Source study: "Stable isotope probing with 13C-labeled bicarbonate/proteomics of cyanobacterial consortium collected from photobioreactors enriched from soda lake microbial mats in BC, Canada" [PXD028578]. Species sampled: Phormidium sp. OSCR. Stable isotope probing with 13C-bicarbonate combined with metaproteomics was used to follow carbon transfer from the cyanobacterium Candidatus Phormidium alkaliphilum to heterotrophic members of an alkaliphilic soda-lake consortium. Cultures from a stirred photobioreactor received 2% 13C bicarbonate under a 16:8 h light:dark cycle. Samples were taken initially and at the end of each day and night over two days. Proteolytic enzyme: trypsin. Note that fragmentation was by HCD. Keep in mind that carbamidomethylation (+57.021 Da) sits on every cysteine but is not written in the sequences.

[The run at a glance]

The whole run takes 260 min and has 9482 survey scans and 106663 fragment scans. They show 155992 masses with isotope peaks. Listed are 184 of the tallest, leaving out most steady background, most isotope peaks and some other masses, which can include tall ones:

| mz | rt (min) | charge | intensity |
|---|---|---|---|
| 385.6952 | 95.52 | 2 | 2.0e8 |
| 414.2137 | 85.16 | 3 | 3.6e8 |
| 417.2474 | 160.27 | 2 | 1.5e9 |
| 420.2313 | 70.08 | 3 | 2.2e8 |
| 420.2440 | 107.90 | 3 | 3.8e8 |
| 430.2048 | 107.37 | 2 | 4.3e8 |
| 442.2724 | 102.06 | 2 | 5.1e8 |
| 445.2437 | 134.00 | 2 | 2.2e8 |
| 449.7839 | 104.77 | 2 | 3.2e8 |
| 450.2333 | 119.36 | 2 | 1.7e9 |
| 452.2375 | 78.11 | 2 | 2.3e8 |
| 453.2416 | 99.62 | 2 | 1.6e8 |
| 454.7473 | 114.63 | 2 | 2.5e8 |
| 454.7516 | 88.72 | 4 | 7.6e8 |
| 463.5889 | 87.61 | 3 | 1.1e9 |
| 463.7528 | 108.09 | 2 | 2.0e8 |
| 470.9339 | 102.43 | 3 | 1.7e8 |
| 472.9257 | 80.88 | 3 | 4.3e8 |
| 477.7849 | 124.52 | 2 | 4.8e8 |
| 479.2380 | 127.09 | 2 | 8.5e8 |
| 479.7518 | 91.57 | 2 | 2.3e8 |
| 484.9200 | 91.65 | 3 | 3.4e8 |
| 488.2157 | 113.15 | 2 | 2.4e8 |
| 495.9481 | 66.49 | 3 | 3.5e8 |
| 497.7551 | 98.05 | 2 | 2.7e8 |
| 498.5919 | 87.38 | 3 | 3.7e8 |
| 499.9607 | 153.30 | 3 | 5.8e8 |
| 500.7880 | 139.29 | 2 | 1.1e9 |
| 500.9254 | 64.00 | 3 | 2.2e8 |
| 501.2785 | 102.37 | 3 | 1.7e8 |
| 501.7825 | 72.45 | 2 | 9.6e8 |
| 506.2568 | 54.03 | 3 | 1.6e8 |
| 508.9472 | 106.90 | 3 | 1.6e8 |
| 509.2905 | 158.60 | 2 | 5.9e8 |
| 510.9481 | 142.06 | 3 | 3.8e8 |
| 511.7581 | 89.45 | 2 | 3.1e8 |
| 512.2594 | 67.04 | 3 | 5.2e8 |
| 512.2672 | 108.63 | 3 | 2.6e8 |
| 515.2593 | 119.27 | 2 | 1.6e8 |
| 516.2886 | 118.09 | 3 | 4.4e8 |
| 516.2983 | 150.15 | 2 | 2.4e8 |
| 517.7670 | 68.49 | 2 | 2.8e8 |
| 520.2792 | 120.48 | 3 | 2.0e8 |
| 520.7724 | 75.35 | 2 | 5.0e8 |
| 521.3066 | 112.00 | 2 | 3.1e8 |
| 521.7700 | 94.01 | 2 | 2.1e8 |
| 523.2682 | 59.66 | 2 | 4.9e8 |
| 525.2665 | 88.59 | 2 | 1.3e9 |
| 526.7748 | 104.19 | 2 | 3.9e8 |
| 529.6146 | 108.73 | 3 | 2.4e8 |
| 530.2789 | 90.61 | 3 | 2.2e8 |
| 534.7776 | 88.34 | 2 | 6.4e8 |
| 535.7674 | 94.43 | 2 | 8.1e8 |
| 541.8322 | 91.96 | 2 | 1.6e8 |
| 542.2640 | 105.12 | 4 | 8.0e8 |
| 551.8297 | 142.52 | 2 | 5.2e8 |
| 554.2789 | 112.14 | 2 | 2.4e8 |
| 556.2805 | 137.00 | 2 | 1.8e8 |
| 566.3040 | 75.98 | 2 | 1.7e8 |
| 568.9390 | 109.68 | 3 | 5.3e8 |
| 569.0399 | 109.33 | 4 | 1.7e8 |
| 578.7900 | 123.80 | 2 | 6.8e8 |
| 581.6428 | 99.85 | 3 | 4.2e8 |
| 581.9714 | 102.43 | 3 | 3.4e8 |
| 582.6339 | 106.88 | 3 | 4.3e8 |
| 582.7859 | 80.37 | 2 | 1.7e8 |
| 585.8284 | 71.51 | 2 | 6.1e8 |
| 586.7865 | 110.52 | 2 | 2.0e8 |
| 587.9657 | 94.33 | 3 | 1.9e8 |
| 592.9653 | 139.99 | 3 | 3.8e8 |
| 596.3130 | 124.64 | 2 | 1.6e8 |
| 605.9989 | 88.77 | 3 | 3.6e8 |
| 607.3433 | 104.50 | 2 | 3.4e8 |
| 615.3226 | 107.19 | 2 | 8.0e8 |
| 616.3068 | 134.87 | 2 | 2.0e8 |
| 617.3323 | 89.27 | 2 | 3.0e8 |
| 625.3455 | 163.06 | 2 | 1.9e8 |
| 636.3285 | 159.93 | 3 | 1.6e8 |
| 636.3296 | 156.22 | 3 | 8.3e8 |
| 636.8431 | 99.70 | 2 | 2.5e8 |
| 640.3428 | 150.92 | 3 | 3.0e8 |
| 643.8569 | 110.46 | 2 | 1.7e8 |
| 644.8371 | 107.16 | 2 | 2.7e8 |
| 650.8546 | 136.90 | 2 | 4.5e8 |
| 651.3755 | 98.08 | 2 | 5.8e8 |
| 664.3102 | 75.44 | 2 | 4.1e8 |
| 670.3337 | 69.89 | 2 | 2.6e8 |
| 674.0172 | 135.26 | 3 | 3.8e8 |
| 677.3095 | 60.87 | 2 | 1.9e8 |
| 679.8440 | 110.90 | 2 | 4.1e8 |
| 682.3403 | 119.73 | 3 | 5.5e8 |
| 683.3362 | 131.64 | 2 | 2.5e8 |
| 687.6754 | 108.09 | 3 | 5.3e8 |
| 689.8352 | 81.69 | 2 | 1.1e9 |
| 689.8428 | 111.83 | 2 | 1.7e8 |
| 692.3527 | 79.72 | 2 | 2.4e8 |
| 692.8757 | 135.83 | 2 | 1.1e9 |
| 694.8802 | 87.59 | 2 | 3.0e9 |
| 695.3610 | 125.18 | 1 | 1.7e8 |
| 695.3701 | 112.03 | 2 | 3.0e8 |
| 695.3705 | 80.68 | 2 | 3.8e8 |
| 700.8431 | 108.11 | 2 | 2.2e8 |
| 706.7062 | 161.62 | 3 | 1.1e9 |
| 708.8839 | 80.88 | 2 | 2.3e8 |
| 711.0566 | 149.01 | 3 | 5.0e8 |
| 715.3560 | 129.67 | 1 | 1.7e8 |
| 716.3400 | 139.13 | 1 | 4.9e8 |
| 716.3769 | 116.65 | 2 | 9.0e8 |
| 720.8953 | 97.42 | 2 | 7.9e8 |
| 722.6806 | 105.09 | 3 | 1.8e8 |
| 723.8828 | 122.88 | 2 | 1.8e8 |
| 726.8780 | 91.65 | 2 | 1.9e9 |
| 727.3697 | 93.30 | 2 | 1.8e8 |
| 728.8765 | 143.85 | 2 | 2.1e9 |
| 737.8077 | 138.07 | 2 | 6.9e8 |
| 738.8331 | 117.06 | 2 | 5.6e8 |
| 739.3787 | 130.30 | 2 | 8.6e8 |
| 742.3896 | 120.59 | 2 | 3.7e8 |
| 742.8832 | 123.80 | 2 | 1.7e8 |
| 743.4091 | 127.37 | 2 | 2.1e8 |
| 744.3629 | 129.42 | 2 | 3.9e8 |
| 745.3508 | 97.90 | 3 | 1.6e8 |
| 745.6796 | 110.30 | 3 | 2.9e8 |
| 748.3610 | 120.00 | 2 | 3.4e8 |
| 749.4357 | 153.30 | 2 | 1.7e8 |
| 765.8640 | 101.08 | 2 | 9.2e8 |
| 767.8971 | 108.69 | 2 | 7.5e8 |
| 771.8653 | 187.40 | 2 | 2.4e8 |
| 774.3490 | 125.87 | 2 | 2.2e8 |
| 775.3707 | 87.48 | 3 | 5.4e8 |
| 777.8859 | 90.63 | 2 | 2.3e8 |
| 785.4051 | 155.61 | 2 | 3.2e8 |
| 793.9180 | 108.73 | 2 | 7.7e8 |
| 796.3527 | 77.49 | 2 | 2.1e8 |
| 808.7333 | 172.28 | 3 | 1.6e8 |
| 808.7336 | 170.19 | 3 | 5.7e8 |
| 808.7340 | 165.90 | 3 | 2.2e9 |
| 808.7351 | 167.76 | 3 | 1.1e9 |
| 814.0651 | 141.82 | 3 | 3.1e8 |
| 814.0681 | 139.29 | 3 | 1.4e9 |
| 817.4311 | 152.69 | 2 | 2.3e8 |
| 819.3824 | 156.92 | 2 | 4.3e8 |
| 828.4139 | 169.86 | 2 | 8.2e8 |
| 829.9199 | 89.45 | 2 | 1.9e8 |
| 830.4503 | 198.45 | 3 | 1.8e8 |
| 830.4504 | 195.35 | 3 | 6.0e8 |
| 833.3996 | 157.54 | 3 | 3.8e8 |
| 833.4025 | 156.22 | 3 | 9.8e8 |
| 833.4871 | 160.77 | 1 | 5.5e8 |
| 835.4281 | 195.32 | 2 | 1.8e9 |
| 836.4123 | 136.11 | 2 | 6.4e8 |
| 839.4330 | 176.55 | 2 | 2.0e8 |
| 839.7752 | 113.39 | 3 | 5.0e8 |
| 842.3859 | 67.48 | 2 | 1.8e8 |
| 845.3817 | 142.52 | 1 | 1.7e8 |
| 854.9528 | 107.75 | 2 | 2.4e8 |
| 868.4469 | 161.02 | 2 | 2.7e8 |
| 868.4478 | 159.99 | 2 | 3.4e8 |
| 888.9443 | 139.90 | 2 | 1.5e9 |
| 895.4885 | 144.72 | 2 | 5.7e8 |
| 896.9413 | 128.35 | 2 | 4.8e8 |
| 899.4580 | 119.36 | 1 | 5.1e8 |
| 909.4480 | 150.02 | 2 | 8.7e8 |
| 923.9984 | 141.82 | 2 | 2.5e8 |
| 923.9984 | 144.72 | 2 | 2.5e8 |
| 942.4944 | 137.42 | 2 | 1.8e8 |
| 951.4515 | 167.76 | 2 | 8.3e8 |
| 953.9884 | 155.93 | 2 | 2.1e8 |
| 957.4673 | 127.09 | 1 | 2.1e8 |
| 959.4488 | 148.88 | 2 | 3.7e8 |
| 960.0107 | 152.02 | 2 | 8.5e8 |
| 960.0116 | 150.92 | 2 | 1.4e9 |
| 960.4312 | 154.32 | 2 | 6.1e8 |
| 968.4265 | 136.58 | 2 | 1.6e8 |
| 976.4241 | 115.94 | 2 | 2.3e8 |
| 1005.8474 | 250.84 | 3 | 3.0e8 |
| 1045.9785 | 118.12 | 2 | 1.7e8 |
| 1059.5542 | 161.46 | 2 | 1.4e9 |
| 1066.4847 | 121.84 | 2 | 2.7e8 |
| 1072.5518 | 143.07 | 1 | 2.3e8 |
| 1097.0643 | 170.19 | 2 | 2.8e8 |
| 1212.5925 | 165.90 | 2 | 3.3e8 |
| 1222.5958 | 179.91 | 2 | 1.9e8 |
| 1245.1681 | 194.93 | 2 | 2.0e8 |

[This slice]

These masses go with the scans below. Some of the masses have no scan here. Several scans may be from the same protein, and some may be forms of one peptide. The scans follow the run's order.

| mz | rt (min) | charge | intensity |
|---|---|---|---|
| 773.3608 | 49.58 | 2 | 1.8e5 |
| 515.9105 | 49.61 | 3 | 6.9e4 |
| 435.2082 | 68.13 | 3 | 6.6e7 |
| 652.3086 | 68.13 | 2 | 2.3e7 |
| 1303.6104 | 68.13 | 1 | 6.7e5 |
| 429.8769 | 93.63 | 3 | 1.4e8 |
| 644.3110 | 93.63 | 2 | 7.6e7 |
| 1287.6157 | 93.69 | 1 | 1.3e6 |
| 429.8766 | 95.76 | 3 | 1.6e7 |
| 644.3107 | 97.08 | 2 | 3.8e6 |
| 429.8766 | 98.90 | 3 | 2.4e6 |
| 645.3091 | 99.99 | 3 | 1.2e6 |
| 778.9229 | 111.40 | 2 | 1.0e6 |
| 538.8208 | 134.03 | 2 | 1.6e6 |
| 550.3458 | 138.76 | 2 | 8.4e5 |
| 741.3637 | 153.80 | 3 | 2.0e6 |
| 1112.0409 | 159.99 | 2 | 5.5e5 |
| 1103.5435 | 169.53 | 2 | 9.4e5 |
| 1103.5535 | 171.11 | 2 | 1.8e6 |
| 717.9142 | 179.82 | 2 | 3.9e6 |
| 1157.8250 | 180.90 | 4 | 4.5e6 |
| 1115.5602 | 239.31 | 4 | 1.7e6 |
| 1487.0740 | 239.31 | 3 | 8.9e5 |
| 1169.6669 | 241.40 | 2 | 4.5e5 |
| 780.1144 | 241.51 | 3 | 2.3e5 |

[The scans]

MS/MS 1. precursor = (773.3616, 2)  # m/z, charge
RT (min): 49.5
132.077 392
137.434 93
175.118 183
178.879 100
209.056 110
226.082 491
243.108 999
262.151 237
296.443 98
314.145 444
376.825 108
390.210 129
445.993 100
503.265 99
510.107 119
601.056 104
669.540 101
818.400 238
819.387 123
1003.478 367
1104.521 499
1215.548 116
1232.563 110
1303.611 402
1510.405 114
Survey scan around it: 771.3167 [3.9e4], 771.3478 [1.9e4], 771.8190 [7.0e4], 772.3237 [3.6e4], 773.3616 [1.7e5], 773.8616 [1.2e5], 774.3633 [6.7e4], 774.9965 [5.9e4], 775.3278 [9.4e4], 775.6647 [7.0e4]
Rank 1: NQAQTNANQWQSR
Probability: 0.99
Competing matches: nothing close
Assigned peaks: y1 at 175.118, b2-NH3 at 226.082, b2 at 243.108, y2 at 262.151, b3 at 314.145, y3 at 390.210, y6 at 818.400, y8 at 1003.478, y9 at 1104.521, y10-NH3 at 1215.548, y10 at 1232.563, y11 at 1303.611

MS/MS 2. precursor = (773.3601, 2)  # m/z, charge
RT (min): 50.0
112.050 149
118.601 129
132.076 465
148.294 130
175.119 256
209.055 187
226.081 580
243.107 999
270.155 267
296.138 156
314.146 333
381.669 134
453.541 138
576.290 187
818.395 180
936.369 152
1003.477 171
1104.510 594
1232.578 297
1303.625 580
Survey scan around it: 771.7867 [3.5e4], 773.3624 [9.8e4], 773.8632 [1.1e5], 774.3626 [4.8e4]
Same precursor as scan 1. Shared peaks include that scan's b2, b3, y1, y6, y8, y9, y10 and y11.
Rank 1: NQAQTNANQWQSR
Probability: 0.99
Competing matches: nothing close
Assigned peaks: y1 at 175.119, b2-NH3 at 226.081, b2 at 243.107, b3-H2O at 296.138, b3 at 314.146, y4 at 576.290, y6 at 818.395, y8 at 1003.477, y9 at 1104.510, y10 at 1232.578, y11 at 1303.625

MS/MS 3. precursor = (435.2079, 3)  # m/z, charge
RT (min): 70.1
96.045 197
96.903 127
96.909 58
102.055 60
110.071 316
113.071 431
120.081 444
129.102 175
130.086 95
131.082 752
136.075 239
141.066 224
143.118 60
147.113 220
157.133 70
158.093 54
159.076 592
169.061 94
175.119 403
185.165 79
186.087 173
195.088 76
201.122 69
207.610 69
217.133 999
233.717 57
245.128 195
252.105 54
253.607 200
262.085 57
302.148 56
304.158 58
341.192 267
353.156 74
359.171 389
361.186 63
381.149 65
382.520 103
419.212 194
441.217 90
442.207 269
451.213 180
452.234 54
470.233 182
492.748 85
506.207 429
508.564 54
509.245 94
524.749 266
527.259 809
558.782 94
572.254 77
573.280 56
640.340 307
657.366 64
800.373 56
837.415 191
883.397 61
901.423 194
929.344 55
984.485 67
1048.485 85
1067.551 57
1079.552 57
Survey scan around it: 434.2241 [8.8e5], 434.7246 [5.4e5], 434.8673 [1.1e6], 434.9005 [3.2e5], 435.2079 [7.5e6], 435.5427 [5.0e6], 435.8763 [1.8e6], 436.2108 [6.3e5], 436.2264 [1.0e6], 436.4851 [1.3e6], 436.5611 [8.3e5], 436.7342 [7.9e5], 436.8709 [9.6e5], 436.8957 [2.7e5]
Rank 1: GTPFGGM(ox)LGEGHK
Probability: 0.99
Competing matches: nothing close
Assigned peaks: E immonium at 102.055, H immonium at 110.071, F immonium at 120.081, y1-H2O at 129.102, y1-NH3 at 130.086, a2 at 131.082, b2-H2O at 141.066, y1 at 147.113, b2 at 159.076, internal-GH at 195.088, internal-PF-CO at 217.133, internal-PF at 245.128, internal-GGM(ox) at 262.085, internal-PFG at 302.148, y3 at 341.192, internal-PFGG at 359.171, internal-GEGH at 381.149, y11 3+ at 382.520, y9-CH4SO 2+ at 419.212, b5-H2O at 442.207, y9 2+ at 451.213, y4 at 470.233, y10-CH4SO 2+ at 492.748, internal-PFGGM(ox) at 506.207, y5-H2O at 509.245, y10 2+ at 524.749, y5 at 527.259, y11 2+ at 573.280, y6 at 640.340, y9-CH4SO at 837.415, y9-H2O at 883.397, y9 at 901.423, y10-CH4SO at 984.485, y10 at 1048.485

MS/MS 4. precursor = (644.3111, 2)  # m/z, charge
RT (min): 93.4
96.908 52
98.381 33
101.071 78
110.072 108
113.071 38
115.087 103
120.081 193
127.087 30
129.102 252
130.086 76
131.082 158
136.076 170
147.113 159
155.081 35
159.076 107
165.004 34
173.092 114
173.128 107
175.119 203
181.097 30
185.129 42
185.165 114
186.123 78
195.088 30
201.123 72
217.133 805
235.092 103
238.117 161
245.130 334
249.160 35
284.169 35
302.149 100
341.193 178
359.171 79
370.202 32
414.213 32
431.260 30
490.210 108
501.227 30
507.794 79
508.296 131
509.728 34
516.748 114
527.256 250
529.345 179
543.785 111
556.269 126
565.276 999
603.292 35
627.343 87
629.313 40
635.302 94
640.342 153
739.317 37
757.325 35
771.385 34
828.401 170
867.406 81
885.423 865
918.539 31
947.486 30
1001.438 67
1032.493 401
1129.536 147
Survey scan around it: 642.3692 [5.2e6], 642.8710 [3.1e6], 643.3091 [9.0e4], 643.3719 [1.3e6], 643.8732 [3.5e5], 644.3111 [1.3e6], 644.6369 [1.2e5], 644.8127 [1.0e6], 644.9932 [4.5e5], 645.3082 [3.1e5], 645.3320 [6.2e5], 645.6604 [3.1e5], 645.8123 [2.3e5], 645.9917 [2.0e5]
Compared with scan 3, this peptide measures about 15.99 Da lighter. The peaks in common include that scan's b2, y1, y3, y5 and y6. Shifted by that mass, divided by the ion's charge: that scan's y9 to 885.423, y10 to 1032.493, y10 2+ to 516.748, y11 2+ to 565.276.
Rank 1: GTPFGGMLGEGHK
Probability: 0.99
Competing matches: nothing close
Assigned peaks: H immonium at 110.072, F immonium at 120.081, y1-H2O at 129.102, y1-NH3 at 130.086, a2 at 131.082, y1 at 147.113, b2 at 159.076, internal-GH at 195.088, internal-PF-CO at 217.133, b3-H2O at 238.117, internal-PF at 245.130, y2 at 284.169, internal-PFG at 302.149, y3 at 341.193, internal-PFGG at 359.171, internal-PFGGM at 490.210, y10 2+ at 516.748, y5 at 527.256, y11-H2O 2+ at 556.269, y11 2+ at 565.276, internal-PFGGML at 603.292, parent-H2O 2+ at 635.302, y6 at 640.342, y7 at 771.385, y8 at 828.401, y9-H2O at 867.406, y9 at 885.423, y10 at 1032.493, y11 at 1129.536

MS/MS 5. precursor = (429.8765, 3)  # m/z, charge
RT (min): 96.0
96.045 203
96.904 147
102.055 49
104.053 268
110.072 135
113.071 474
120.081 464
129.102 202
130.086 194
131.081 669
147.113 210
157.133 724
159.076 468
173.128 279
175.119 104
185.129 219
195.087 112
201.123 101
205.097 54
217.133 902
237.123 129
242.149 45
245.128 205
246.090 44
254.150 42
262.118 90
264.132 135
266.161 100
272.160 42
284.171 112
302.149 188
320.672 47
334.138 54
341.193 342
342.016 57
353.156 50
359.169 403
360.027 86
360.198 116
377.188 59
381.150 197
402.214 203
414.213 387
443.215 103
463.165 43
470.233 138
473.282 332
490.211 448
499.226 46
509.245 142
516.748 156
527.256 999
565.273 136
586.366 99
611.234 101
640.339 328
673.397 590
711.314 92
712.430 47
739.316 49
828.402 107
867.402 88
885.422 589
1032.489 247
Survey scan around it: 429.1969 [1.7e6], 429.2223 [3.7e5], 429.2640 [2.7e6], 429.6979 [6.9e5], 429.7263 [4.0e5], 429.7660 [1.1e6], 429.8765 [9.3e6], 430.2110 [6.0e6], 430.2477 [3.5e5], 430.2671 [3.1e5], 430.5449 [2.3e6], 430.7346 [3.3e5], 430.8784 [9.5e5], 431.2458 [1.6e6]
Same neutral mass as scan 4, in a different charge state, but 3 min later. The peaks in common include that scan's y3, y5, y6, y8, y9, y10, y10 2+ and y11 2+.
Rank 1: GTPFGGMLGEGHK
Probability: 0.99
Competing matches: nothing close
Assigned peaks: E immonium at 102.055, M immonium at 104.053, H immonium at 110.072, F immonium at 120.081, y1-H2O at 129.102, y1-NH3 at 130.086, a2 at 131.081, y1 at 147.113, b2 at 159.076, internal-GH at 195.087, internal-FG at 205.097, internal-PF-CO at 217.133, internal-PF at 245.128, internal-GGM at 246.090, internal-FGG at 262.118, y5 2+ at 264.132, y2-H2O at 266.161, y2 at 284.171, internal-PFG at 302.149, y6 2+ at 320.672, y3 at 341.193, internal-PFGG at 359.169, y7-H2O 2+ at 377.188, internal-GEGH at 381.150, y9 2+ at 443.215, y4 at 470.233, internal-PFGGM at 490.211, b6-H2O at 499.226, y5-H2O at 509.245, y10 2+ at 516.748, y5 at 527.256, y11 2+ at 565.273, y6 at 640.339, y8 at 828.402, y9 at 885.422, y10 at 1032.489

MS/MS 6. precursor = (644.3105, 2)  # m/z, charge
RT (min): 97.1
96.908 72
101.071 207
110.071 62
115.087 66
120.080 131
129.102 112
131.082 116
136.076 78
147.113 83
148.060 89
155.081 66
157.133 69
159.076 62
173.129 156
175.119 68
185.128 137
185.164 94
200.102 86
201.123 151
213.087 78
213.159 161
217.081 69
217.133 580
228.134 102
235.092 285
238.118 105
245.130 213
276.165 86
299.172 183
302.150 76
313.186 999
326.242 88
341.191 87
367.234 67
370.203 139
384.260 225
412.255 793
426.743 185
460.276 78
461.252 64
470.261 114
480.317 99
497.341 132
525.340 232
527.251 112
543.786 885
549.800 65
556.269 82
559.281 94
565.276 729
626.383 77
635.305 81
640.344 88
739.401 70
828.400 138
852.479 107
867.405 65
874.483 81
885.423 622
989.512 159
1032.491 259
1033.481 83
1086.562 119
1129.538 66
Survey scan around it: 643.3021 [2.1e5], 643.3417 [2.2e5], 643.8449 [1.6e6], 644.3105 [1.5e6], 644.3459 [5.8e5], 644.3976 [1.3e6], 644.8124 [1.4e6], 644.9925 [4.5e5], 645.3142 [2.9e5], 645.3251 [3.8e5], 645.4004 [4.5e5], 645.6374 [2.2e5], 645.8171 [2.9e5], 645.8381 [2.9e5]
Same precursor as scan 4, but 4 min later. The peaks in common include that scan's y3, y5, y6, y8, y9, y10, y11 and y11 2+.
Rank 1: GTPFGGMLGEGHK
Probability: 0.99
Competing matches: nothing close
Assigned peaks: H immonium at 110.071, F immonium at 120.080, y1-H2O at 129.102, a2 at 131.082, y1 at 147.113, b2 at 159.076, a3 at 228.134, b3-H2O at 238.118, internal-PFG at 302.150, y3 at 341.191, y5 at 527.251, y11-H2O 2+ at 556.269, y11 2+ at 565.276, parent-H2O 2+ at 635.305, y6 at 640.344, y8 at 828.400, y9-H2O at 867.405, y9 at 885.423, y10 at 1032.491, y11 at 1129.538

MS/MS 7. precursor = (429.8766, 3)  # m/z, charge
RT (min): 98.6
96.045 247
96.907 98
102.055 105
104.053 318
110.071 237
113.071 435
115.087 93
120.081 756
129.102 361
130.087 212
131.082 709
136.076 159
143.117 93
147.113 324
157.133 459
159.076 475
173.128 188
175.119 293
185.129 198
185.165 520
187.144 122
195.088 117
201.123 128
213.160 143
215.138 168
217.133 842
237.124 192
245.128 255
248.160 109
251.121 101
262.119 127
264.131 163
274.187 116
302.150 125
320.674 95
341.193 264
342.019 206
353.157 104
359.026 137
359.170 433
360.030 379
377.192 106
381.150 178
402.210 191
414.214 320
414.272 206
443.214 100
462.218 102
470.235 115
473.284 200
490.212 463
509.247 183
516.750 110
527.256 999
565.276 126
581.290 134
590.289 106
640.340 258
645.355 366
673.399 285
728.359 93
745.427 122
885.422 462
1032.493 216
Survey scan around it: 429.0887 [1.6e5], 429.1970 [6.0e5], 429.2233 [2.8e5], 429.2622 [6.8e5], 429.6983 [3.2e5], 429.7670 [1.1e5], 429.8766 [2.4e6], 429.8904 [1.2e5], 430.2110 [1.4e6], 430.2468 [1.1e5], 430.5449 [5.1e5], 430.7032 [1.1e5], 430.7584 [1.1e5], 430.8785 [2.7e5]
Same precursor as scan 5, but 3 min later. Shared peaks include that scan's y5 2+, y6, y6 2+, y9, y9 2+, y10, y10 2+ and y11 2+.
Rank 1: GTPFGGMLGEGHK
Probability: 0.99
Competing matches: nothing close
Assigned peaks: E immonium at 102.055, M immonium at 104.053, H immonium at 110.071, F immonium at 120.081, y1-H2O at 129.102, y1-NH3 at 130.087, a2 at 131.082, y1 at 147.113, b2 at 159.076, internal-FGG at 262.119, y5 2+ at 264.131, internal-PFG at 302.150, y6 2+ at 320.674, y3 at 341.193, internal-PFGG at 359.170, y7-H2O 2+ at 377.192, internal-GEGH at 381.150, y9 2+ at 443.214, y4 at 470.235, internal-PFGGM at 490.212, y5-H2O at 509.247, y10 2+ at 516.750, y5 at 527.256, y11 2+ at 565.276, y6 at 640.340, y9 at 885.422, y10 at 1032.493

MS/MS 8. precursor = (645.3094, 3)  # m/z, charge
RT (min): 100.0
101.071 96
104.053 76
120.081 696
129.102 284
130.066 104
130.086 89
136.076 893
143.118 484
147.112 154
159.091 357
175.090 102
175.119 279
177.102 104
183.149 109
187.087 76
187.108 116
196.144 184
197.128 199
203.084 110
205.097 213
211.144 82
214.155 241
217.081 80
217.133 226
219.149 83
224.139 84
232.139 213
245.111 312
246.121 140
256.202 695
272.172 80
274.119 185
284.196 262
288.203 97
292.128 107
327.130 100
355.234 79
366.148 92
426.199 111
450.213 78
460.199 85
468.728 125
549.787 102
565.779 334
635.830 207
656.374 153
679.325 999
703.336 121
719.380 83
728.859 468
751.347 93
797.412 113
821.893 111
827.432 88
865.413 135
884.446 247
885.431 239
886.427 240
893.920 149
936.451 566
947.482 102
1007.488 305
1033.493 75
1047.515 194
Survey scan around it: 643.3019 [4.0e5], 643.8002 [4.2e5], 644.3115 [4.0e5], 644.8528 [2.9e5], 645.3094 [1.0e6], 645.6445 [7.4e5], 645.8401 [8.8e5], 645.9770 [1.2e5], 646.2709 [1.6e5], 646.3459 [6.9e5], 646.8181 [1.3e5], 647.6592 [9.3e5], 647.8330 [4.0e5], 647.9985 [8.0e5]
Rank 1: FGSWVGSDRDGNPSVTPR
Probability: 0.99
Competing matches: nothing close
Assigned peaks: F immonium at 120.081, W immonium at 159.091, y1 at 175.119, a2 at 177.102, b2-H2O at 187.087, b2 at 205.097, y2 at 272.172, b3-H2O at 274.119, b3 at 292.128, b4-H2O at 460.199, y10 2+ at 549.787, y6 at 656.374, y13 2+ at 679.325, y14 2+ at 728.859, y15 2+ at 821.893, y8 at 827.432, y16 2+ at 865.413, y17 2+ at 893.920

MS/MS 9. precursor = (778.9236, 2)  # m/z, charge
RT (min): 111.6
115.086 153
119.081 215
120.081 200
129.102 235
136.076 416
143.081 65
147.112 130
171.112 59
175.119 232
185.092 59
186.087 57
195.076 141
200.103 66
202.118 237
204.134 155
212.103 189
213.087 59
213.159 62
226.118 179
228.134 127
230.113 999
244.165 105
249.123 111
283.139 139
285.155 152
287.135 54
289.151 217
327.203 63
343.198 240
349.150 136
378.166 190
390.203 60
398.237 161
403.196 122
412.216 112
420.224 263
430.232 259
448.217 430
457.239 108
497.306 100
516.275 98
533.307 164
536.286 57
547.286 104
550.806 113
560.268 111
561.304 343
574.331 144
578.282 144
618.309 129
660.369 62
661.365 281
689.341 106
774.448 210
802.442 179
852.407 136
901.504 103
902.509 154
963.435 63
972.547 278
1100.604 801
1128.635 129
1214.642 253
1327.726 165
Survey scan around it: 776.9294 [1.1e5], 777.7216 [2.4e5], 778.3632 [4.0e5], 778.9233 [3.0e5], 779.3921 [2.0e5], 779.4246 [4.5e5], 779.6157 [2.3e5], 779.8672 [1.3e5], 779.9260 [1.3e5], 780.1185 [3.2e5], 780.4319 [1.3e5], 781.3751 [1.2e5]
Rank 1: AASAQGVAVVETIQGR
Probability: 0.99
Competing matches: nothing close
Assigned peaks: a2 at 115.086, b2 at 143.081, y1 at 175.119, a3 at 202.118, b3-H2O at 212.103, internal-GVA at 228.134, b3 at 230.113, b4-H2O at 283.139, internal-QGV at 285.155, internal-SAQ at 287.135, internal-GVAV at 327.203, internal-TIQ at 343.198, y5 at 574.331, y7 at 802.442, y8 at 901.504, y9 at 972.547, y11 at 1128.635, y13 at 1327.726

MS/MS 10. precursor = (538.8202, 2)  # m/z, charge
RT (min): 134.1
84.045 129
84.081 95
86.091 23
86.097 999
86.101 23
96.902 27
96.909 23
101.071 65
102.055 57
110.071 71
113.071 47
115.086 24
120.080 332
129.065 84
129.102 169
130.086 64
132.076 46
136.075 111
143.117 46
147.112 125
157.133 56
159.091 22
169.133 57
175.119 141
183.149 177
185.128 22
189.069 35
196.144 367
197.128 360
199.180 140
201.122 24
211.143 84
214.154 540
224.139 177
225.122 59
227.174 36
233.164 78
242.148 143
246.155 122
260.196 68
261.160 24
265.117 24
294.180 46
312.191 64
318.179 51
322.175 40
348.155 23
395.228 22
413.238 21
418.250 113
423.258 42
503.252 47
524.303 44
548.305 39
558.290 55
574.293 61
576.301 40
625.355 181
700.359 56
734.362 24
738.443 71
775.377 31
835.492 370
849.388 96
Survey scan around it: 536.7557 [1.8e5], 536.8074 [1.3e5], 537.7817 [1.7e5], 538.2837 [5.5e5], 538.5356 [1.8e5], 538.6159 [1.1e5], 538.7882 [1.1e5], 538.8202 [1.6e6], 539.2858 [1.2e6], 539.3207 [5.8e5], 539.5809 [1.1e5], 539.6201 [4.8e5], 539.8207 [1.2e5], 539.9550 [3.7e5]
Rank 1: QLPLTTYLK
Probability: 0.99
Competing matches: nothing close
Assigned peaks: Q-NH3 immonium at 84.045, K-NH3 immonium at 84.081, L/I immonium at 86.097, a1 at 101.071, y1-H2O at 129.102, y1-NH3 at 130.086, Y immonium at 136.075, y1 at 147.112, internal-LP-CO at 183.149, internal-LP at 211.143, a2 at 214.154, b2-H2O at 224.139, b2-NH3 at 225.122, b2 at 242.148, y2 at 260.196, internal-TY at 265.117, internal-PLT-H2O at 294.180, internal-PLT at 312.191, b3-NH3 at 322.175, internal-PLTT at 413.238, y7 2+ at 418.250, y3 at 423.258, y4 at 524.303, internal-PLTTY at 576.301, y5 at 625.355, y6 at 738.443, y7 at 835.492

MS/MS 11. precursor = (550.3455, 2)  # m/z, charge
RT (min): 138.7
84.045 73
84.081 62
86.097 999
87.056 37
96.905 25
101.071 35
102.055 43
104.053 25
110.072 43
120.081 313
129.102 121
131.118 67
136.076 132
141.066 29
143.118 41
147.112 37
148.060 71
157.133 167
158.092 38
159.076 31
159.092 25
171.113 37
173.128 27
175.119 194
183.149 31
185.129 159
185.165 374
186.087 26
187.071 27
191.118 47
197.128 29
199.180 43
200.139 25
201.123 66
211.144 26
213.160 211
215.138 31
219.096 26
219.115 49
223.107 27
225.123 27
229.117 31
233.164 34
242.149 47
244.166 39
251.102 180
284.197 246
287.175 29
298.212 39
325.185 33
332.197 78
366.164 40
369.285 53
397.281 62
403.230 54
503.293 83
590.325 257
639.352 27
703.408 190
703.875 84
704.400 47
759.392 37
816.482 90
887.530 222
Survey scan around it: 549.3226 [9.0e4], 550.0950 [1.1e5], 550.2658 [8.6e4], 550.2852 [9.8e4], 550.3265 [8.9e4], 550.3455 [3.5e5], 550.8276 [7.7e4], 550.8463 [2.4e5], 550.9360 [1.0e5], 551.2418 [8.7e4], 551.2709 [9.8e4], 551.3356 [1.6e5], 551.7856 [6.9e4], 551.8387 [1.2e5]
Rank 1: IVALISGIASR
Probability: 0.99
Competing matches: nothing close
Assigned peaks: L/I immonium at 86.097, internal-AS-H2O at 141.066, internal-VA-CO at 143.118, internal-AL-CO at 157.133, y1-NH3 at 158.092, internal-AS at 159.076, internal-VA at 171.113, internal-IS-CO at 173.128, y1 at 175.119, internal-AL at 185.129, a2 at 185.165, internal-IS at 201.123, b2 at 213.160, internal-GIA at 242.149, b3 at 284.197, internal-ALI at 298.212, a4 at 369.285, b4 at 397.281, y5 at 503.293, y6 at 590.325, y7 at 703.408, y9 at 887.530

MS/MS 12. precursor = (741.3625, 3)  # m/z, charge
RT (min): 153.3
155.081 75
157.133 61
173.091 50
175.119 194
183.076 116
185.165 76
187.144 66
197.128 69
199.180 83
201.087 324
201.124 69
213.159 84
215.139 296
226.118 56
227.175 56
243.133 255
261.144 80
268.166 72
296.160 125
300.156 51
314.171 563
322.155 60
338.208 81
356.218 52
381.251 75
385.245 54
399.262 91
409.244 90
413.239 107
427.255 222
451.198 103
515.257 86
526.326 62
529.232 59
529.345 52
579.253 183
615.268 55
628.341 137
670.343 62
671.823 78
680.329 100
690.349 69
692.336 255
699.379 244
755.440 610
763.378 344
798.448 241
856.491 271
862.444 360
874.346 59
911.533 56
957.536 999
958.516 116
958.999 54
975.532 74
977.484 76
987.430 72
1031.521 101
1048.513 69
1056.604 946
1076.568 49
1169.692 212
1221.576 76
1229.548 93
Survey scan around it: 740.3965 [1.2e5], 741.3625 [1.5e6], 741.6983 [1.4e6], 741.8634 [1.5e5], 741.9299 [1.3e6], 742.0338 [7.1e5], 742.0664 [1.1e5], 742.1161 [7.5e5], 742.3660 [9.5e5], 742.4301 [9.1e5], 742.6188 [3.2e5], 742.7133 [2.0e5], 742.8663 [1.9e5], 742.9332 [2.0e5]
Rank 1: EIIENACSSAATIVAIQEM(ox)R
Probability: 0.99
Competing matches: nothing close
Assigned peaks: y1 at 175.119, a2 at 215.139, b2 at 243.133, y2 at 322.155, b3-H2O at 338.208, b3 at 356.218, internal-ATIV at 385.245, y3 at 451.198, y4-CH4SO at 515.257, y4 at 579.253, y5-CH4SO at 628.341, b6 at 670.343, y5 at 692.336, y6-CH4SO at 699.379, y6 at 763.378, y7-CH4SO at 798.448, y7 at 862.444, y8-CH4SO at 911.533, y8-NH3 at 958.516, y8 at 975.532, y9 at 1076.568, b12-H2O at 1229.548

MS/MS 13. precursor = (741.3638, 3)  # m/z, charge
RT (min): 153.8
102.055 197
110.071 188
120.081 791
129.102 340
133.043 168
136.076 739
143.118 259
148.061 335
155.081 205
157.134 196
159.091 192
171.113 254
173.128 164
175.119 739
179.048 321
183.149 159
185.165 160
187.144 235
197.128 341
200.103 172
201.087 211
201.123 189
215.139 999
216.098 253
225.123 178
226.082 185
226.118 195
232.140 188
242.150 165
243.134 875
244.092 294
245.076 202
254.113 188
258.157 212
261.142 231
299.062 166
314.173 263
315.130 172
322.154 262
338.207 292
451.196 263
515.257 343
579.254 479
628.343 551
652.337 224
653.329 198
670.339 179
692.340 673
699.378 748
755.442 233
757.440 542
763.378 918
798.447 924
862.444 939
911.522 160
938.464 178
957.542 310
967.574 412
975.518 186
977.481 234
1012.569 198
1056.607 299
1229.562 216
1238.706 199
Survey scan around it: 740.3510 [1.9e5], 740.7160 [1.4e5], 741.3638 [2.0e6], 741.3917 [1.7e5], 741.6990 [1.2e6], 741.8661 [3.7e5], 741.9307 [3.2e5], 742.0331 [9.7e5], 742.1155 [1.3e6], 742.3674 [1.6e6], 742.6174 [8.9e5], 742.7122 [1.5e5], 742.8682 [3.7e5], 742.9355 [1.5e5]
Same precursor as scan 12. Recurring here: that scan's b6, y1, y2, y3, y4, y5, y6 and y7.
Rank 1: EIIENACSSAATIVAIQEM(ox)R
Probability: 0.99
Competing matches: nothing close
Assigned peaks: a1 at 102.055, C(cam) immonium at 133.043, y1 at 175.119, a2 at 215.139, b2-H2O at 225.123, b2 at 243.134, y2-CH4SO at 258.157, internal-ENA at 315.130, y2 at 322.154, b3-H2O at 338.207, y3 at 451.196, y4-CH4SO at 515.257, y4 at 579.254, y5-CH4SO at 628.343, b6 at 670.339, y5 at 692.340, y6-CH4SO at 699.378, y6 at 763.378, y7-CH4SO at 798.447, y7 at 862.444

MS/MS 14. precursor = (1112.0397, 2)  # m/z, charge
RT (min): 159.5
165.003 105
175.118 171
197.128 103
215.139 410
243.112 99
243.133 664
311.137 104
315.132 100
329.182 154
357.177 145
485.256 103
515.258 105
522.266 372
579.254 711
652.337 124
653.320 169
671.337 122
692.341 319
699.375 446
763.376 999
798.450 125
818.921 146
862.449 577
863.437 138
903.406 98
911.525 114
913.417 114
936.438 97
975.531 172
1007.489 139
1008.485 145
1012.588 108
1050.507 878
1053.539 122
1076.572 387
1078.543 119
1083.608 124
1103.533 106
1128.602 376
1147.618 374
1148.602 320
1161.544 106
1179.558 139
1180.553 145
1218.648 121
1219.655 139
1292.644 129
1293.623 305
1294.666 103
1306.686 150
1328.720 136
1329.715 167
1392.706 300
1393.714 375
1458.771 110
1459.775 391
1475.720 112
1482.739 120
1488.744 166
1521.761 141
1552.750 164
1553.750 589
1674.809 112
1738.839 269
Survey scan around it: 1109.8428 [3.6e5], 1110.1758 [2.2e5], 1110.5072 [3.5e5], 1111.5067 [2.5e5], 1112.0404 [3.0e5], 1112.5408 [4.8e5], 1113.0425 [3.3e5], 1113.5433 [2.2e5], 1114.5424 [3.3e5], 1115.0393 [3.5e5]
Rank 1: EIIENACSSAATIVAIQEM(ox)R selected as M+1
Probability: 0.75
Competing matches: EIIEN(deam)ACSSAATIVAIQEM(ox)R, probability 0.25
Either deamidation, or the instrument picked a heavier isotope.
Assigned peaks (first sequence): y1 at 175.118, a2 at 215.139, b2 at 243.133, internal-IEN at 357.177, b4 at 485.256, y4-CH4SO at 515.258, y4 at 579.254, b6-H2O at 652.337, b6-NH3 at 653.320, y5 at 692.341, y6-CH4SO at 699.375, y6 at 763.376, y7-CH4SO at 798.450, y7 at 862.449, y8-CH4SO at 911.525, y8 at 975.531, y9 at 1076.572, y10-CH4SO at 1083.608, y10 at 1147.618, y11 at 1218.648, y11 13C at 1219.655, y13-CH4SO at 1328.720, y13-CH4SO 13C at 1329.715, y13 at 1392.706, y13 13C at 1393.714, y14-CH4SO at 1488.744, y14 at 1552.750, y14 13C at 1553.750

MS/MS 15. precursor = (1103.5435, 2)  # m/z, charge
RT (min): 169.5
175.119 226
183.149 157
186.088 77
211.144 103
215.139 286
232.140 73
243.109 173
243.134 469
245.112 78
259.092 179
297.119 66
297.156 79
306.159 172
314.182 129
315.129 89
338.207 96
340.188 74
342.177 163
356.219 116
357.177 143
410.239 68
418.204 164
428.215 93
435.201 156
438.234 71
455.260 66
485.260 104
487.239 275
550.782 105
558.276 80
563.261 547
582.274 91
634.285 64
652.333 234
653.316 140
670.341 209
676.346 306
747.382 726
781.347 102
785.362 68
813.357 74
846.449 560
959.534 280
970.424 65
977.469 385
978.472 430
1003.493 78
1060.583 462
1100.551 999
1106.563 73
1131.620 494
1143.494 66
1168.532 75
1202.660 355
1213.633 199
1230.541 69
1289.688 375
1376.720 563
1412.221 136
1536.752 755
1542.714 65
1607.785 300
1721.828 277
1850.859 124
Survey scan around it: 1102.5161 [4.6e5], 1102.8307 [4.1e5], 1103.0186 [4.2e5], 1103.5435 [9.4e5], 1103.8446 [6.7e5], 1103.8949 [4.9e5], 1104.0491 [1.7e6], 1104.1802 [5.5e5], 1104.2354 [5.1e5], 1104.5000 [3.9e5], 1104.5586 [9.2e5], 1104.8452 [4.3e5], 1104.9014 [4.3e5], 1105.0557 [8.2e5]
Relative to scan 12, this peptide measures about 15.99 Da lighter. The peaks in common include that scan's b2, b3, b6 and y1. Moved by the same mass: scan 12's y2 to 306.159, y3 to 435.201, y4 to 563.261, y5 to 676.346, y6 to 747.382.
Rank 1: EIIENACSSAATIVAIQEMR
Probability: 0.99
Competing matches: nothing close
Assigned peaks: y1 at 175.119, internal-NA at 186.088, a2 at 215.139, b2 at 243.134, internal-ENA-H2O at 297.119, y2 at 306.159, internal-ENA at 315.129, b3-H2O at 338.207, b3 at 356.219, internal-IEN at 357.177, internal-IENA at 428.215, y3 at 435.201, b4 at 485.260, y4 at 563.261, b5-NH3 at 582.274, b6-H2O at 652.333, b6-NH3 at 653.316, b6 at 670.341, y5 at 676.346, y6 at 747.382, y7 at 846.449, y8 at 959.534, y9 at 1060.583, y10 at 1131.620, y11 at 1202.660, b12-NH3 at 1230.541, y12 at 1289.688, y13 at 1376.720, y14 at 1536.752, y15 at 1607.785, y16 at 1721.828, y17 at 1850.859

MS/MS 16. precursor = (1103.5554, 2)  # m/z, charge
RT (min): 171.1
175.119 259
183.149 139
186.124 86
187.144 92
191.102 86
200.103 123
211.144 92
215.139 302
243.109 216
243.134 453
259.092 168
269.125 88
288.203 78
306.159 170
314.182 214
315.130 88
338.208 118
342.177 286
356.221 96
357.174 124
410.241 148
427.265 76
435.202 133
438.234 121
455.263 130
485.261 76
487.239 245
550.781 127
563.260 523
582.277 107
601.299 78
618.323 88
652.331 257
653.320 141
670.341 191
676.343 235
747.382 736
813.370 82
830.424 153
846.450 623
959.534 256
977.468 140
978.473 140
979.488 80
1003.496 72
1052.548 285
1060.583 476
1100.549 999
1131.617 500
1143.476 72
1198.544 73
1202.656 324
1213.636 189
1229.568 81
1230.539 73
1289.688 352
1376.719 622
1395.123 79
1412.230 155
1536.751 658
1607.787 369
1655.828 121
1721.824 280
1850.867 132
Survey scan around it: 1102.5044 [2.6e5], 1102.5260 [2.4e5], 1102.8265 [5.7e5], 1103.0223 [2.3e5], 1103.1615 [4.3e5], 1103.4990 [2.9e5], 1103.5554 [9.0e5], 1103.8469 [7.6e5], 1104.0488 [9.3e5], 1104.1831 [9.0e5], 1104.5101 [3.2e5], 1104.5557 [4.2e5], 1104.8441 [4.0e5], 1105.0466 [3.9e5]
The same precursor as scan 15, but 2 min later. Recurring here: scan 15's y10, y11, y12, y13, y14, y15, y16 and y17.
Rank 1: EIIENACSSAATIVAIQEMR
Probability: 0.90
Competing matches: nothing close
Assigned peaks: y1 at 175.119, a2 at 215.139, b2 at 243.134, y2 at 306.159, internal-ENA at 315.130, b3-H2O at 338.208, b3 at 356.221, internal-IEN at 357.174, y3 at 435.202, b4 at 485.261, y4 at 563.260, b5-NH3 at 582.277, b6-H2O at 652.331, b6-NH3 at 653.320, b6 at 670.341, y5 at 676.343, y6 at 747.382, y7 at 846.450, y8 at 959.534, y9 at 1060.583, y10 at 1131.617, y11 at 1202.656, b12-NH3 at 1230.539, y12 at 1289.688, y13 at 1376.719, y14 at 1536.751, y15 at 1607.787, y16 at 1721.824, y17 at 1850.867

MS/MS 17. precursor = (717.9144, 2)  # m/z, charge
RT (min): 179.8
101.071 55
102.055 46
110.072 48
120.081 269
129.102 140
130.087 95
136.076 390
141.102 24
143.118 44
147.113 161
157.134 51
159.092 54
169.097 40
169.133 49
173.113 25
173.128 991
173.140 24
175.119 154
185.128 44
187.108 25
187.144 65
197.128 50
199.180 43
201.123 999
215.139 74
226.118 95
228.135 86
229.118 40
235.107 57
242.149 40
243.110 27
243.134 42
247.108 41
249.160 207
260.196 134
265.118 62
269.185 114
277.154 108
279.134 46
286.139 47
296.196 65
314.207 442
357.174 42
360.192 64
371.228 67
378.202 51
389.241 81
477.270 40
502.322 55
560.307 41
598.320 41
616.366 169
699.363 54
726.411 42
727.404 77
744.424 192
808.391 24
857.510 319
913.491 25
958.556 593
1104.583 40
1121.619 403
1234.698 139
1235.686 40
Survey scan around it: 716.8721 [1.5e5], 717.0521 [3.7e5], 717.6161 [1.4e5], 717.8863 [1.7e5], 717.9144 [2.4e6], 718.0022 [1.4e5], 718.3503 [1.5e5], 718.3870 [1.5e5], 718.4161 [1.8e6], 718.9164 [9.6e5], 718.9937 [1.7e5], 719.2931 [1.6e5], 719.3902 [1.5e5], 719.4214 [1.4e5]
Rank 1: SLLYTLQNLQ(deam)LK
Probability: 0.98
Competing matches: nothing close
Assigned peaks: Q immonium at 101.071, y1-H2O at 129.102, y1-NH3 at 130.087, Y immonium at 136.076, y1 at 147.113, a2 at 173.128, internal-TL-CO at 187.144, internal-TL-H2O at 197.128, b2 at 201.123, internal-TL at 215.139, internal-NL at 228.135, internal-LQ at 242.149, internal-QN at 243.110, internal-LQ(deam) at 243.134, internal-YT-H2O at 247.108, internal-LY-CO at 249.160, y2 at 260.196, internal-YT at 265.118, internal-LY at 277.154, b3-H2O at 296.196, b3 at 314.207, internal-NLQ(deam) at 357.174, internal-LYT-H2O at 360.192, y3-H2O at 371.228, internal-LYT at 378.202, y3 at 389.241, b4 at 477.270, y4 at 502.322, b5-H2O at 560.307, y5 at 616.366, y6-NH3 at 727.404, y6 at 744.424, y7 at 857.510, y8 at 958.556, y9-NH3 at 1104.583, y9 at 1121.619, y10 at 1234.698

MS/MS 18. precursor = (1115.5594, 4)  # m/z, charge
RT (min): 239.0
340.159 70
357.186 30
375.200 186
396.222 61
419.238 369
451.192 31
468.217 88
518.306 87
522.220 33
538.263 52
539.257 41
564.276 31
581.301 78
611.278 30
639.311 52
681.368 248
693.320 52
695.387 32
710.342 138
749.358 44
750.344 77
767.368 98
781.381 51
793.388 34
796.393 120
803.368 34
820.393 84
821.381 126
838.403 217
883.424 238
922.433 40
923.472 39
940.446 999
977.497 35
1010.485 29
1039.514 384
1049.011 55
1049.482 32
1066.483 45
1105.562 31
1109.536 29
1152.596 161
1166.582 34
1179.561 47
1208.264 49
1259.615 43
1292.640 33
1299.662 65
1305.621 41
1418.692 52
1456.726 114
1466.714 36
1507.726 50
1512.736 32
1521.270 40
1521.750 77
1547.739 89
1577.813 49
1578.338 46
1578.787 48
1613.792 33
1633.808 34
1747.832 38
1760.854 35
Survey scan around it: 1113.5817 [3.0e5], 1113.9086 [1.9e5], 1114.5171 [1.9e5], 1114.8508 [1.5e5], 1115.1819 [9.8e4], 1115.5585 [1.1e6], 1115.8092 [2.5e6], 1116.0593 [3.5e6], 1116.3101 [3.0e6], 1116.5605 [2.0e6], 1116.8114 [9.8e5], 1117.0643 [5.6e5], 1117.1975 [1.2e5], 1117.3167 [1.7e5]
Rank 1: NIFYTGAAPNQQIEPAVDWLLENKGKDFFLVGSDYVFPR
Probability: 0.90
Competing matches: nothing close
Source protein: Urea ABC transporter substrate-binding protein (NIES30_07575, A0A1U7J7I1, Phormidium tenue)
Assigned peaks: internal-PNQ at 340.159, b3-H2O at 357.186, b3 at 375.200, y3 at 419.238, internal-PNQQ at 468.217, y4 at 518.306, b4 at 538.263, internal-PNQQI at 581.301, b5 at 639.311, y5 at 681.368, internal-PNQQIE at 710.342, b7-H2O at 749.358, b7-NH3 at 750.344, b7 at 767.368, y13 2+ at 781.381, y6 at 796.393, b8-H2O at 820.393, b8-NH3 at 821.381, b8 at 838.403, y7 at 883.424, y8-H2O at 922.433, y8 at 940.446, y9 at 1039.514, y10 at 1152.596, y11 at 1299.662, b12 at 1305.621, b13 at 1418.692, y26 2+ at 1521.270, b14 at 1547.739, y27 2+ at 1577.813

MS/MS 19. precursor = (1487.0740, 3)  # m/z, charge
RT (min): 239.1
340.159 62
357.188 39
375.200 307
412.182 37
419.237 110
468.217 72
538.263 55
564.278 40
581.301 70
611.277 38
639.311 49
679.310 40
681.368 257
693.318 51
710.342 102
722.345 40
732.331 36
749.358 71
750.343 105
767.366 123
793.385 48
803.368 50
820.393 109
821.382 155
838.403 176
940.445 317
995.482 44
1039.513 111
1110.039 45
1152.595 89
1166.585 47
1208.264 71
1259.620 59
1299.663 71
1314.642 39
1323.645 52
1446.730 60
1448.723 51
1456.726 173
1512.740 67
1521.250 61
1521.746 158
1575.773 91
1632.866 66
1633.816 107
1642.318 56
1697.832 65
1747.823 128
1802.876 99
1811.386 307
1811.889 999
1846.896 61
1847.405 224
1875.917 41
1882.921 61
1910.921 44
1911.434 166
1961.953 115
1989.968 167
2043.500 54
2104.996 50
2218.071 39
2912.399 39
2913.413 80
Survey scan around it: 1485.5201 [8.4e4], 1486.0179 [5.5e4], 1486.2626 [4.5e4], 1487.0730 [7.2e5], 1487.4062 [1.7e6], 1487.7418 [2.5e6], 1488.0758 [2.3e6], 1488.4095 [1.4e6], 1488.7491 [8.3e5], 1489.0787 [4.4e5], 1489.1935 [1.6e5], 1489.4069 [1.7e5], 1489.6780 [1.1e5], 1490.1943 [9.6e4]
The same neutral mass as scan 18, at another charge and at about the same time. Shared peaks include scan 18's b8, y3, y5, y8, y9, y10, y11 and y26 2+.
Rank 1: NIFYTGAAPNQQIEPAVDWLLENKGKDFFLVGSDYVFPR
Probability: 0.90
Competing matches: nothing close
Source protein: Urea ABC transporter substrate-binding protein (NIES30_07575, A0A1U7J7I1, Phormidium tenue)
Assigned peaks: internal-PNQ at 340.159, b3-H2O at 357.188, b3 at 375.200, internal-FYT at 412.182, y3 at 419.237, internal-PNQQ at 468.217, b4 at 538.263, internal-PNQQI at 581.301, b5 at 639.311, b6-NH3 at 679.310, y5 at 681.368, internal-PNQQIE at 710.342, b7-H2O at 749.358, b7-NH3 at 750.343, b7 at 767.366, b8-H2O at 820.393, b8-NH3 at 821.382, b8 at 838.403, y8 at 940.445, y9 at 1039.513, y10 at 1152.595, y11 at 1299.663, y22-NH3 2+ at 1314.642, y12 at 1446.730, y26-NH3 2+ at 1512.740, y26 2+ at 1521.250, y26 2+ 13C at 1521.746

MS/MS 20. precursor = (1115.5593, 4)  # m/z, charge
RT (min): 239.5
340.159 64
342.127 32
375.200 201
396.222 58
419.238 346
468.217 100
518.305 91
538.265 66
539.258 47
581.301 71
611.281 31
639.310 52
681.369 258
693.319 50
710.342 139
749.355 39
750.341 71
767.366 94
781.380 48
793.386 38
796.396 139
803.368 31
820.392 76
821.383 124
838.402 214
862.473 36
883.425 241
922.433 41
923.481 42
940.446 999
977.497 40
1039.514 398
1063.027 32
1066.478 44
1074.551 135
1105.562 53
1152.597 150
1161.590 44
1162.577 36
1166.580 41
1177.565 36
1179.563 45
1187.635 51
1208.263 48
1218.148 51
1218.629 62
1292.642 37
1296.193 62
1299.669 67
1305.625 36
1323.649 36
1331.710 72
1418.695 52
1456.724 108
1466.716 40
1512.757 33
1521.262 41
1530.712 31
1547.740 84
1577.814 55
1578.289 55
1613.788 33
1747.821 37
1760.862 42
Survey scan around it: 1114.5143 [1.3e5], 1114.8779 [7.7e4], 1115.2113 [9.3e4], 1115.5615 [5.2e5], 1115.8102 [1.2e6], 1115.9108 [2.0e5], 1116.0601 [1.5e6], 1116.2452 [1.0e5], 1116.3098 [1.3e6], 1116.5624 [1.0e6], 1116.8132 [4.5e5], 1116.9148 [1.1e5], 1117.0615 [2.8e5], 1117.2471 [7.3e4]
The same precursor as scan 18. The peaks in common include scan 18's y7, y8, y9, y10, y11, y13 2+, y26 2+ and y27 2+.
Rank 1: NIFYTGAAPNQQIEPAVDWLLENKGKDFFLVGSDYVFPR
Probability: 0.90
Competing matches: nothing close
Source protein: Urea ABC transporter substrate-binding protein (NIES30_07575, A0A1U7J7I1, Phormidium tenue)
Assigned peaks: internal-PNQ at 340.159, b3 at 375.200, y3 at 419.238, internal-PNQQ at 468.217, y4 at 518.305, b4 at 538.265, internal-PNQQI at 581.301, b5 at 639.310, y5 at 681.369, internal-PNQQIE at 710.342, b7-H2O at 749.355, b7-NH3 at 750.341, b7 at 767.366, y13 2+ at 781.380, y6 at 796.396, b8-H2O at 820.392, b8-NH3 at 821.383, b8 at 838.402, y7 at 883.425, y8-H2O at 922.433, y8 at 940.446, y9 at 1039.514, y10 at 1152.597, b11 at 1177.565, y11 at 1299.669, b12 at 1305.625, b13 at 1418.695, y26-NH3 2+ at 1512.757, y26 2+ at 1521.262, b14-NH3 at 1530.712, b14 at 1547.740, y27 2+ at 1577.814

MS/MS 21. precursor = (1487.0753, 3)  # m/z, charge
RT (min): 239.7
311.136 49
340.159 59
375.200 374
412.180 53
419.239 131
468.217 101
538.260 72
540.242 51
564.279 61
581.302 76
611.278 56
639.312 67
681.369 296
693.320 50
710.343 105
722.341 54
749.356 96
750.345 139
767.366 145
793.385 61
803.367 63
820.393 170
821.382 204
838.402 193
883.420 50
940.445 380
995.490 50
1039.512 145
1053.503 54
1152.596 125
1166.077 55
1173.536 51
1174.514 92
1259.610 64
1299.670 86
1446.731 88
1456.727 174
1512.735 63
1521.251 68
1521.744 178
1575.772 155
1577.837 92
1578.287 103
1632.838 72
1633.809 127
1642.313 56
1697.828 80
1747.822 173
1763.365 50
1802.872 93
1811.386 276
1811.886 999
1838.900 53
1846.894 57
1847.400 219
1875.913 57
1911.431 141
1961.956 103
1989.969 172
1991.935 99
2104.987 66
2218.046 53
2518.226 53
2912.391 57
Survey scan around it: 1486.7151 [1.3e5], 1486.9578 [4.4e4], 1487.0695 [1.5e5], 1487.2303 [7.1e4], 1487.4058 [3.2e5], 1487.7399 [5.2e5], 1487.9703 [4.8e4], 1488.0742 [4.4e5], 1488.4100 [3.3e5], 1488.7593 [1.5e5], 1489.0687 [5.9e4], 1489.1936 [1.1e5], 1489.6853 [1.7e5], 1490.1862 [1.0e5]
The same precursor as scan 19. Recurring here: scan 19's y3, y5, y8, y9, y10, y11, y12 and y26 2+.
Rank 1: NIFYTGAAPNQQIEPAVDWLLENKGKDFFLVGSDYVFPR
Probability: 0.90
Competing matches: nothing close
Source protein: Urea ABC transporter substrate-binding protein (NIES30_07575, A0A1U7J7I1, Phormidium tenue)
Assigned peaks: internal-FY at 311.136, internal-PNQ at 340.159, b3 at 375.200, y3 at 419.239, internal-PNQQ at 468.217, b4 at 538.260, internal-PNQQI at 581.302, b5 at 639.312, y5 at 681.369, internal-PNQQIE at 710.343, b7-H2O at 749.356, b7-NH3 at 750.345, b7 at 767.366, b8-H2O at 820.393, b8-NH3 at 821.382, b8 at 838.402, y7 at 883.420, y8 at 940.445, y9 at 1039.512, y10 at 1152.596, y11 at 1299.670, y12 at 1446.731, y25 2+ at 1456.727, y26-NH3 2+ at 1512.735, y26 2+ at 1521.251, y26 2+ 13C at 1521.744, y28-H2O 2+ at 1632.838, b16-H2O at 1697.828, y31-NH3 2+ at 1802.872, y31 2+ at 1811.386, y31 2+ 13C at 1811.886, y32 2+ at 1846.894, y32 2+ 13C at 1847.400

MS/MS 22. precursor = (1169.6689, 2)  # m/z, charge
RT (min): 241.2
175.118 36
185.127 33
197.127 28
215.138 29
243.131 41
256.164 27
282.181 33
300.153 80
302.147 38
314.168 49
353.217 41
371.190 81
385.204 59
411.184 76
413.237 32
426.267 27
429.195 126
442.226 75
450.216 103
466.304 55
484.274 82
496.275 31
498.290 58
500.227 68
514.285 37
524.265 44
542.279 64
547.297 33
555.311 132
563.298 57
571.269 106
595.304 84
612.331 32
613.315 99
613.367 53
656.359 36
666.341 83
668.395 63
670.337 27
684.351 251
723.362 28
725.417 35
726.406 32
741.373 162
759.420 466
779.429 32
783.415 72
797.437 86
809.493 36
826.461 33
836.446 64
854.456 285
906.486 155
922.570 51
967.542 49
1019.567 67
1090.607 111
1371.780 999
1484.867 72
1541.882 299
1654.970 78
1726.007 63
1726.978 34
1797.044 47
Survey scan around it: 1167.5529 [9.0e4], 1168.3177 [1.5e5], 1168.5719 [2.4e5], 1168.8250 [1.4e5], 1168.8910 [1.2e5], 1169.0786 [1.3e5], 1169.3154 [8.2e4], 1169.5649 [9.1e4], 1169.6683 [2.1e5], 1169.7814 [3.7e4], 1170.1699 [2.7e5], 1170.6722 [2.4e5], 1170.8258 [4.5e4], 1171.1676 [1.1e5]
Rank 1: EVAEIAALGIPAIALFPVISESK
Probability: 0.99
Competing matches: nothing close
Assigned peaks: internal-IA at 185.127, internal-PV at 197.127, internal-EI-CO at 215.138, internal-EI at 243.131, internal-IAA at 256.164, internal-IPA at 282.181, b3 at 300.153, internal-AEI at 314.168, internal-PAIA at 353.217, internal-AEIA at 385.204, b4-H2O at 411.184, internal-VAEI at 413.237, b4 at 429.195, y4 at 450.216, a5 at 514.285, b5-H2O at 524.265, b5 at 542.279, y5 at 563.298, b6-H2O at 595.304, b6 at 613.315, internal-PAIALF at 613.367, a7 at 656.359, b7-H2O at 666.341, b7 at 684.351, y7 at 759.420, b8-H2O at 779.429, b8 at 797.437, a9 at 826.461, b9-H2O at 836.446, b9 at 854.456, y8 at 906.486, b10 at 967.542, y9 at 1019.567, y10 at 1090.607, y13 at 1371.780, y14 at 1484.867, y15 at 1541.882, y16 at 1654.970, y17 at 1726.007, y18 at 1797.044

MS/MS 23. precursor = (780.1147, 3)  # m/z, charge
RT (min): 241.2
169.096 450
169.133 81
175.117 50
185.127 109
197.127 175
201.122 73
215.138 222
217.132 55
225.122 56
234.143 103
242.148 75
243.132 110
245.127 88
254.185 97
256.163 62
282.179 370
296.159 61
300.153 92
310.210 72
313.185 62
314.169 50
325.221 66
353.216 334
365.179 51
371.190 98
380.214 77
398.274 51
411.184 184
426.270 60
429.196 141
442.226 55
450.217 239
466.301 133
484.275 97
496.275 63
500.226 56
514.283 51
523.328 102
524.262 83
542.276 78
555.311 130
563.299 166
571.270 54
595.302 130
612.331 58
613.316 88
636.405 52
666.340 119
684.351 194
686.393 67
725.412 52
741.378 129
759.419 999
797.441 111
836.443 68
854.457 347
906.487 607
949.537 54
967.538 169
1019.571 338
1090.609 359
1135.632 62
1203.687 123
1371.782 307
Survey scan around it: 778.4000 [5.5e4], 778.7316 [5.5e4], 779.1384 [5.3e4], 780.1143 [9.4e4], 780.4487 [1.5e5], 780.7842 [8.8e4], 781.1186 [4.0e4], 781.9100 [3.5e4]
Same neutral mass as scan 22, in a different charge state and at about the same time. Recurring here: scan 22's b10, y4, y5, y7, y8, y9, y10 and y13.
Rank 1: EVAEIAALGIPAIALFPVISESK
Probability: 0.99
Competing matches: nothing close
Assigned peaks: internal-PA at 169.096, internal-PV-CO at 169.133, internal-IA at 185.127, internal-PV at 197.127, a2 at 201.122, internal-EI-CO at 215.138, internal-FP-CO at 217.132, internal-EI-H2O at 225.122, y2 at 234.143, internal-ALG at 242.148, internal-EI at 243.132, internal-FP at 245.127, internal-IAA at 256.163, internal-IPA at 282.179, internal-AEI-H2O at 296.159, b3 at 300.153, internal-PVI at 310.210, internal-AALG at 313.185, internal-AEI at 314.169, internal-PAIA at 353.216, y7 2+ at 380.214, b4-H2O at 411.184, b4 at 429.196, y4 at 450.217, internal-PAIAL at 466.301, a5 at 514.283, b5 at 542.276, y5 at 563.299, b6-H2O at 595.302, b6 at 613.316, b7-H2O at 666.340, b7 at 684.351, y13 2+ at 686.393, y7 at 759.419, b8 at 797.441, b9-H2O at 836.443, b9 at 854.457, y8 at 906.487, b10-H2O at 949.537, b10 at 967.538, y9 at 1019.571, y10 at 1090.609, b12 at 1135.632, y11 at 1203.687, y13 at 1371.782

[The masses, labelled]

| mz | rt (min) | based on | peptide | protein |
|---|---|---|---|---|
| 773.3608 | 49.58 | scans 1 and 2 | NQAQTNANQWQSR | - |
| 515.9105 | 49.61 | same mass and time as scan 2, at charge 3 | NQAQTNANQWQSR | - |
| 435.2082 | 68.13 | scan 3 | GTPFGGM(ox)LGEGHK | - |
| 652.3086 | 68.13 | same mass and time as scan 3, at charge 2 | GTPFGGM(ox)LGEGHK | - |
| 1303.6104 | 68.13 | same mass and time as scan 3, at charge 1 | GTPFGGM(ox)LGEGHK | - |
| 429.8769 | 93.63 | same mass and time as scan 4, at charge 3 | GTPFGGMLGEGHK | - |
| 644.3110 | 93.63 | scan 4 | GTPFGGMLGEGHK | - |
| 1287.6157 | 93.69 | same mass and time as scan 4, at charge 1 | GTPFGGMLGEGHK | - |
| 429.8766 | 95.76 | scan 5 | GTPFGGMLGEGHK | - |
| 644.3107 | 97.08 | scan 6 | GTPFGGMLGEGHK | - |
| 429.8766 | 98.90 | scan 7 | GTPFGGMLGEGHK | - |
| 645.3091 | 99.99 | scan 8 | FGSWVGSDRDGNPSVTPR | - |
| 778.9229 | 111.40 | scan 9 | AASAQGVAVVETIQGR | - |
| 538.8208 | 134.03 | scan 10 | QLPLTTYLK | - |
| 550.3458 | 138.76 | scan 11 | IVALISGIASR | - |
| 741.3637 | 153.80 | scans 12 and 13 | EIIENACSSAATIVAIQEM(ox)R | - |
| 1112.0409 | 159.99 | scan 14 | EIIENACSSAATIVAIQEM(ox)R selected as M+1 (uncertain) | - |
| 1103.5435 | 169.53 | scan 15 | EIIENACSSAATIVAIQEMR | - |
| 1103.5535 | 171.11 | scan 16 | EIIENACSSAATIVAIQEMR | - |
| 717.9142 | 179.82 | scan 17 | SLLYTLQNLQ(deam)LK | - |
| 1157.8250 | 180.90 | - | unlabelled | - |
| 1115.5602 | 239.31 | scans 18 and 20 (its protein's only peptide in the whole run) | NIFYTGAAPNQQIEPAVDWLLENKGKDFFLVGSDYVFPR | Urea ABC transporter substrate-binding protein (A0A1U7J7I1) (rests on one peptide) |
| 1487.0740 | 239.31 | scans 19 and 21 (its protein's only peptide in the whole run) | NIFYTGAAPNQQIEPAVDWLLENKGKDFFLVGSDYVFPR | Urea ABC transporter substrate-binding protein (A0A1U7J7I1) (rests on one peptide) |
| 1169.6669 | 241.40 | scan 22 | EVAEIAALGIPAIALFPVISESK | - |
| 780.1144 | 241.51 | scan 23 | EVAEIAALGIPAIALFPVISESK | - |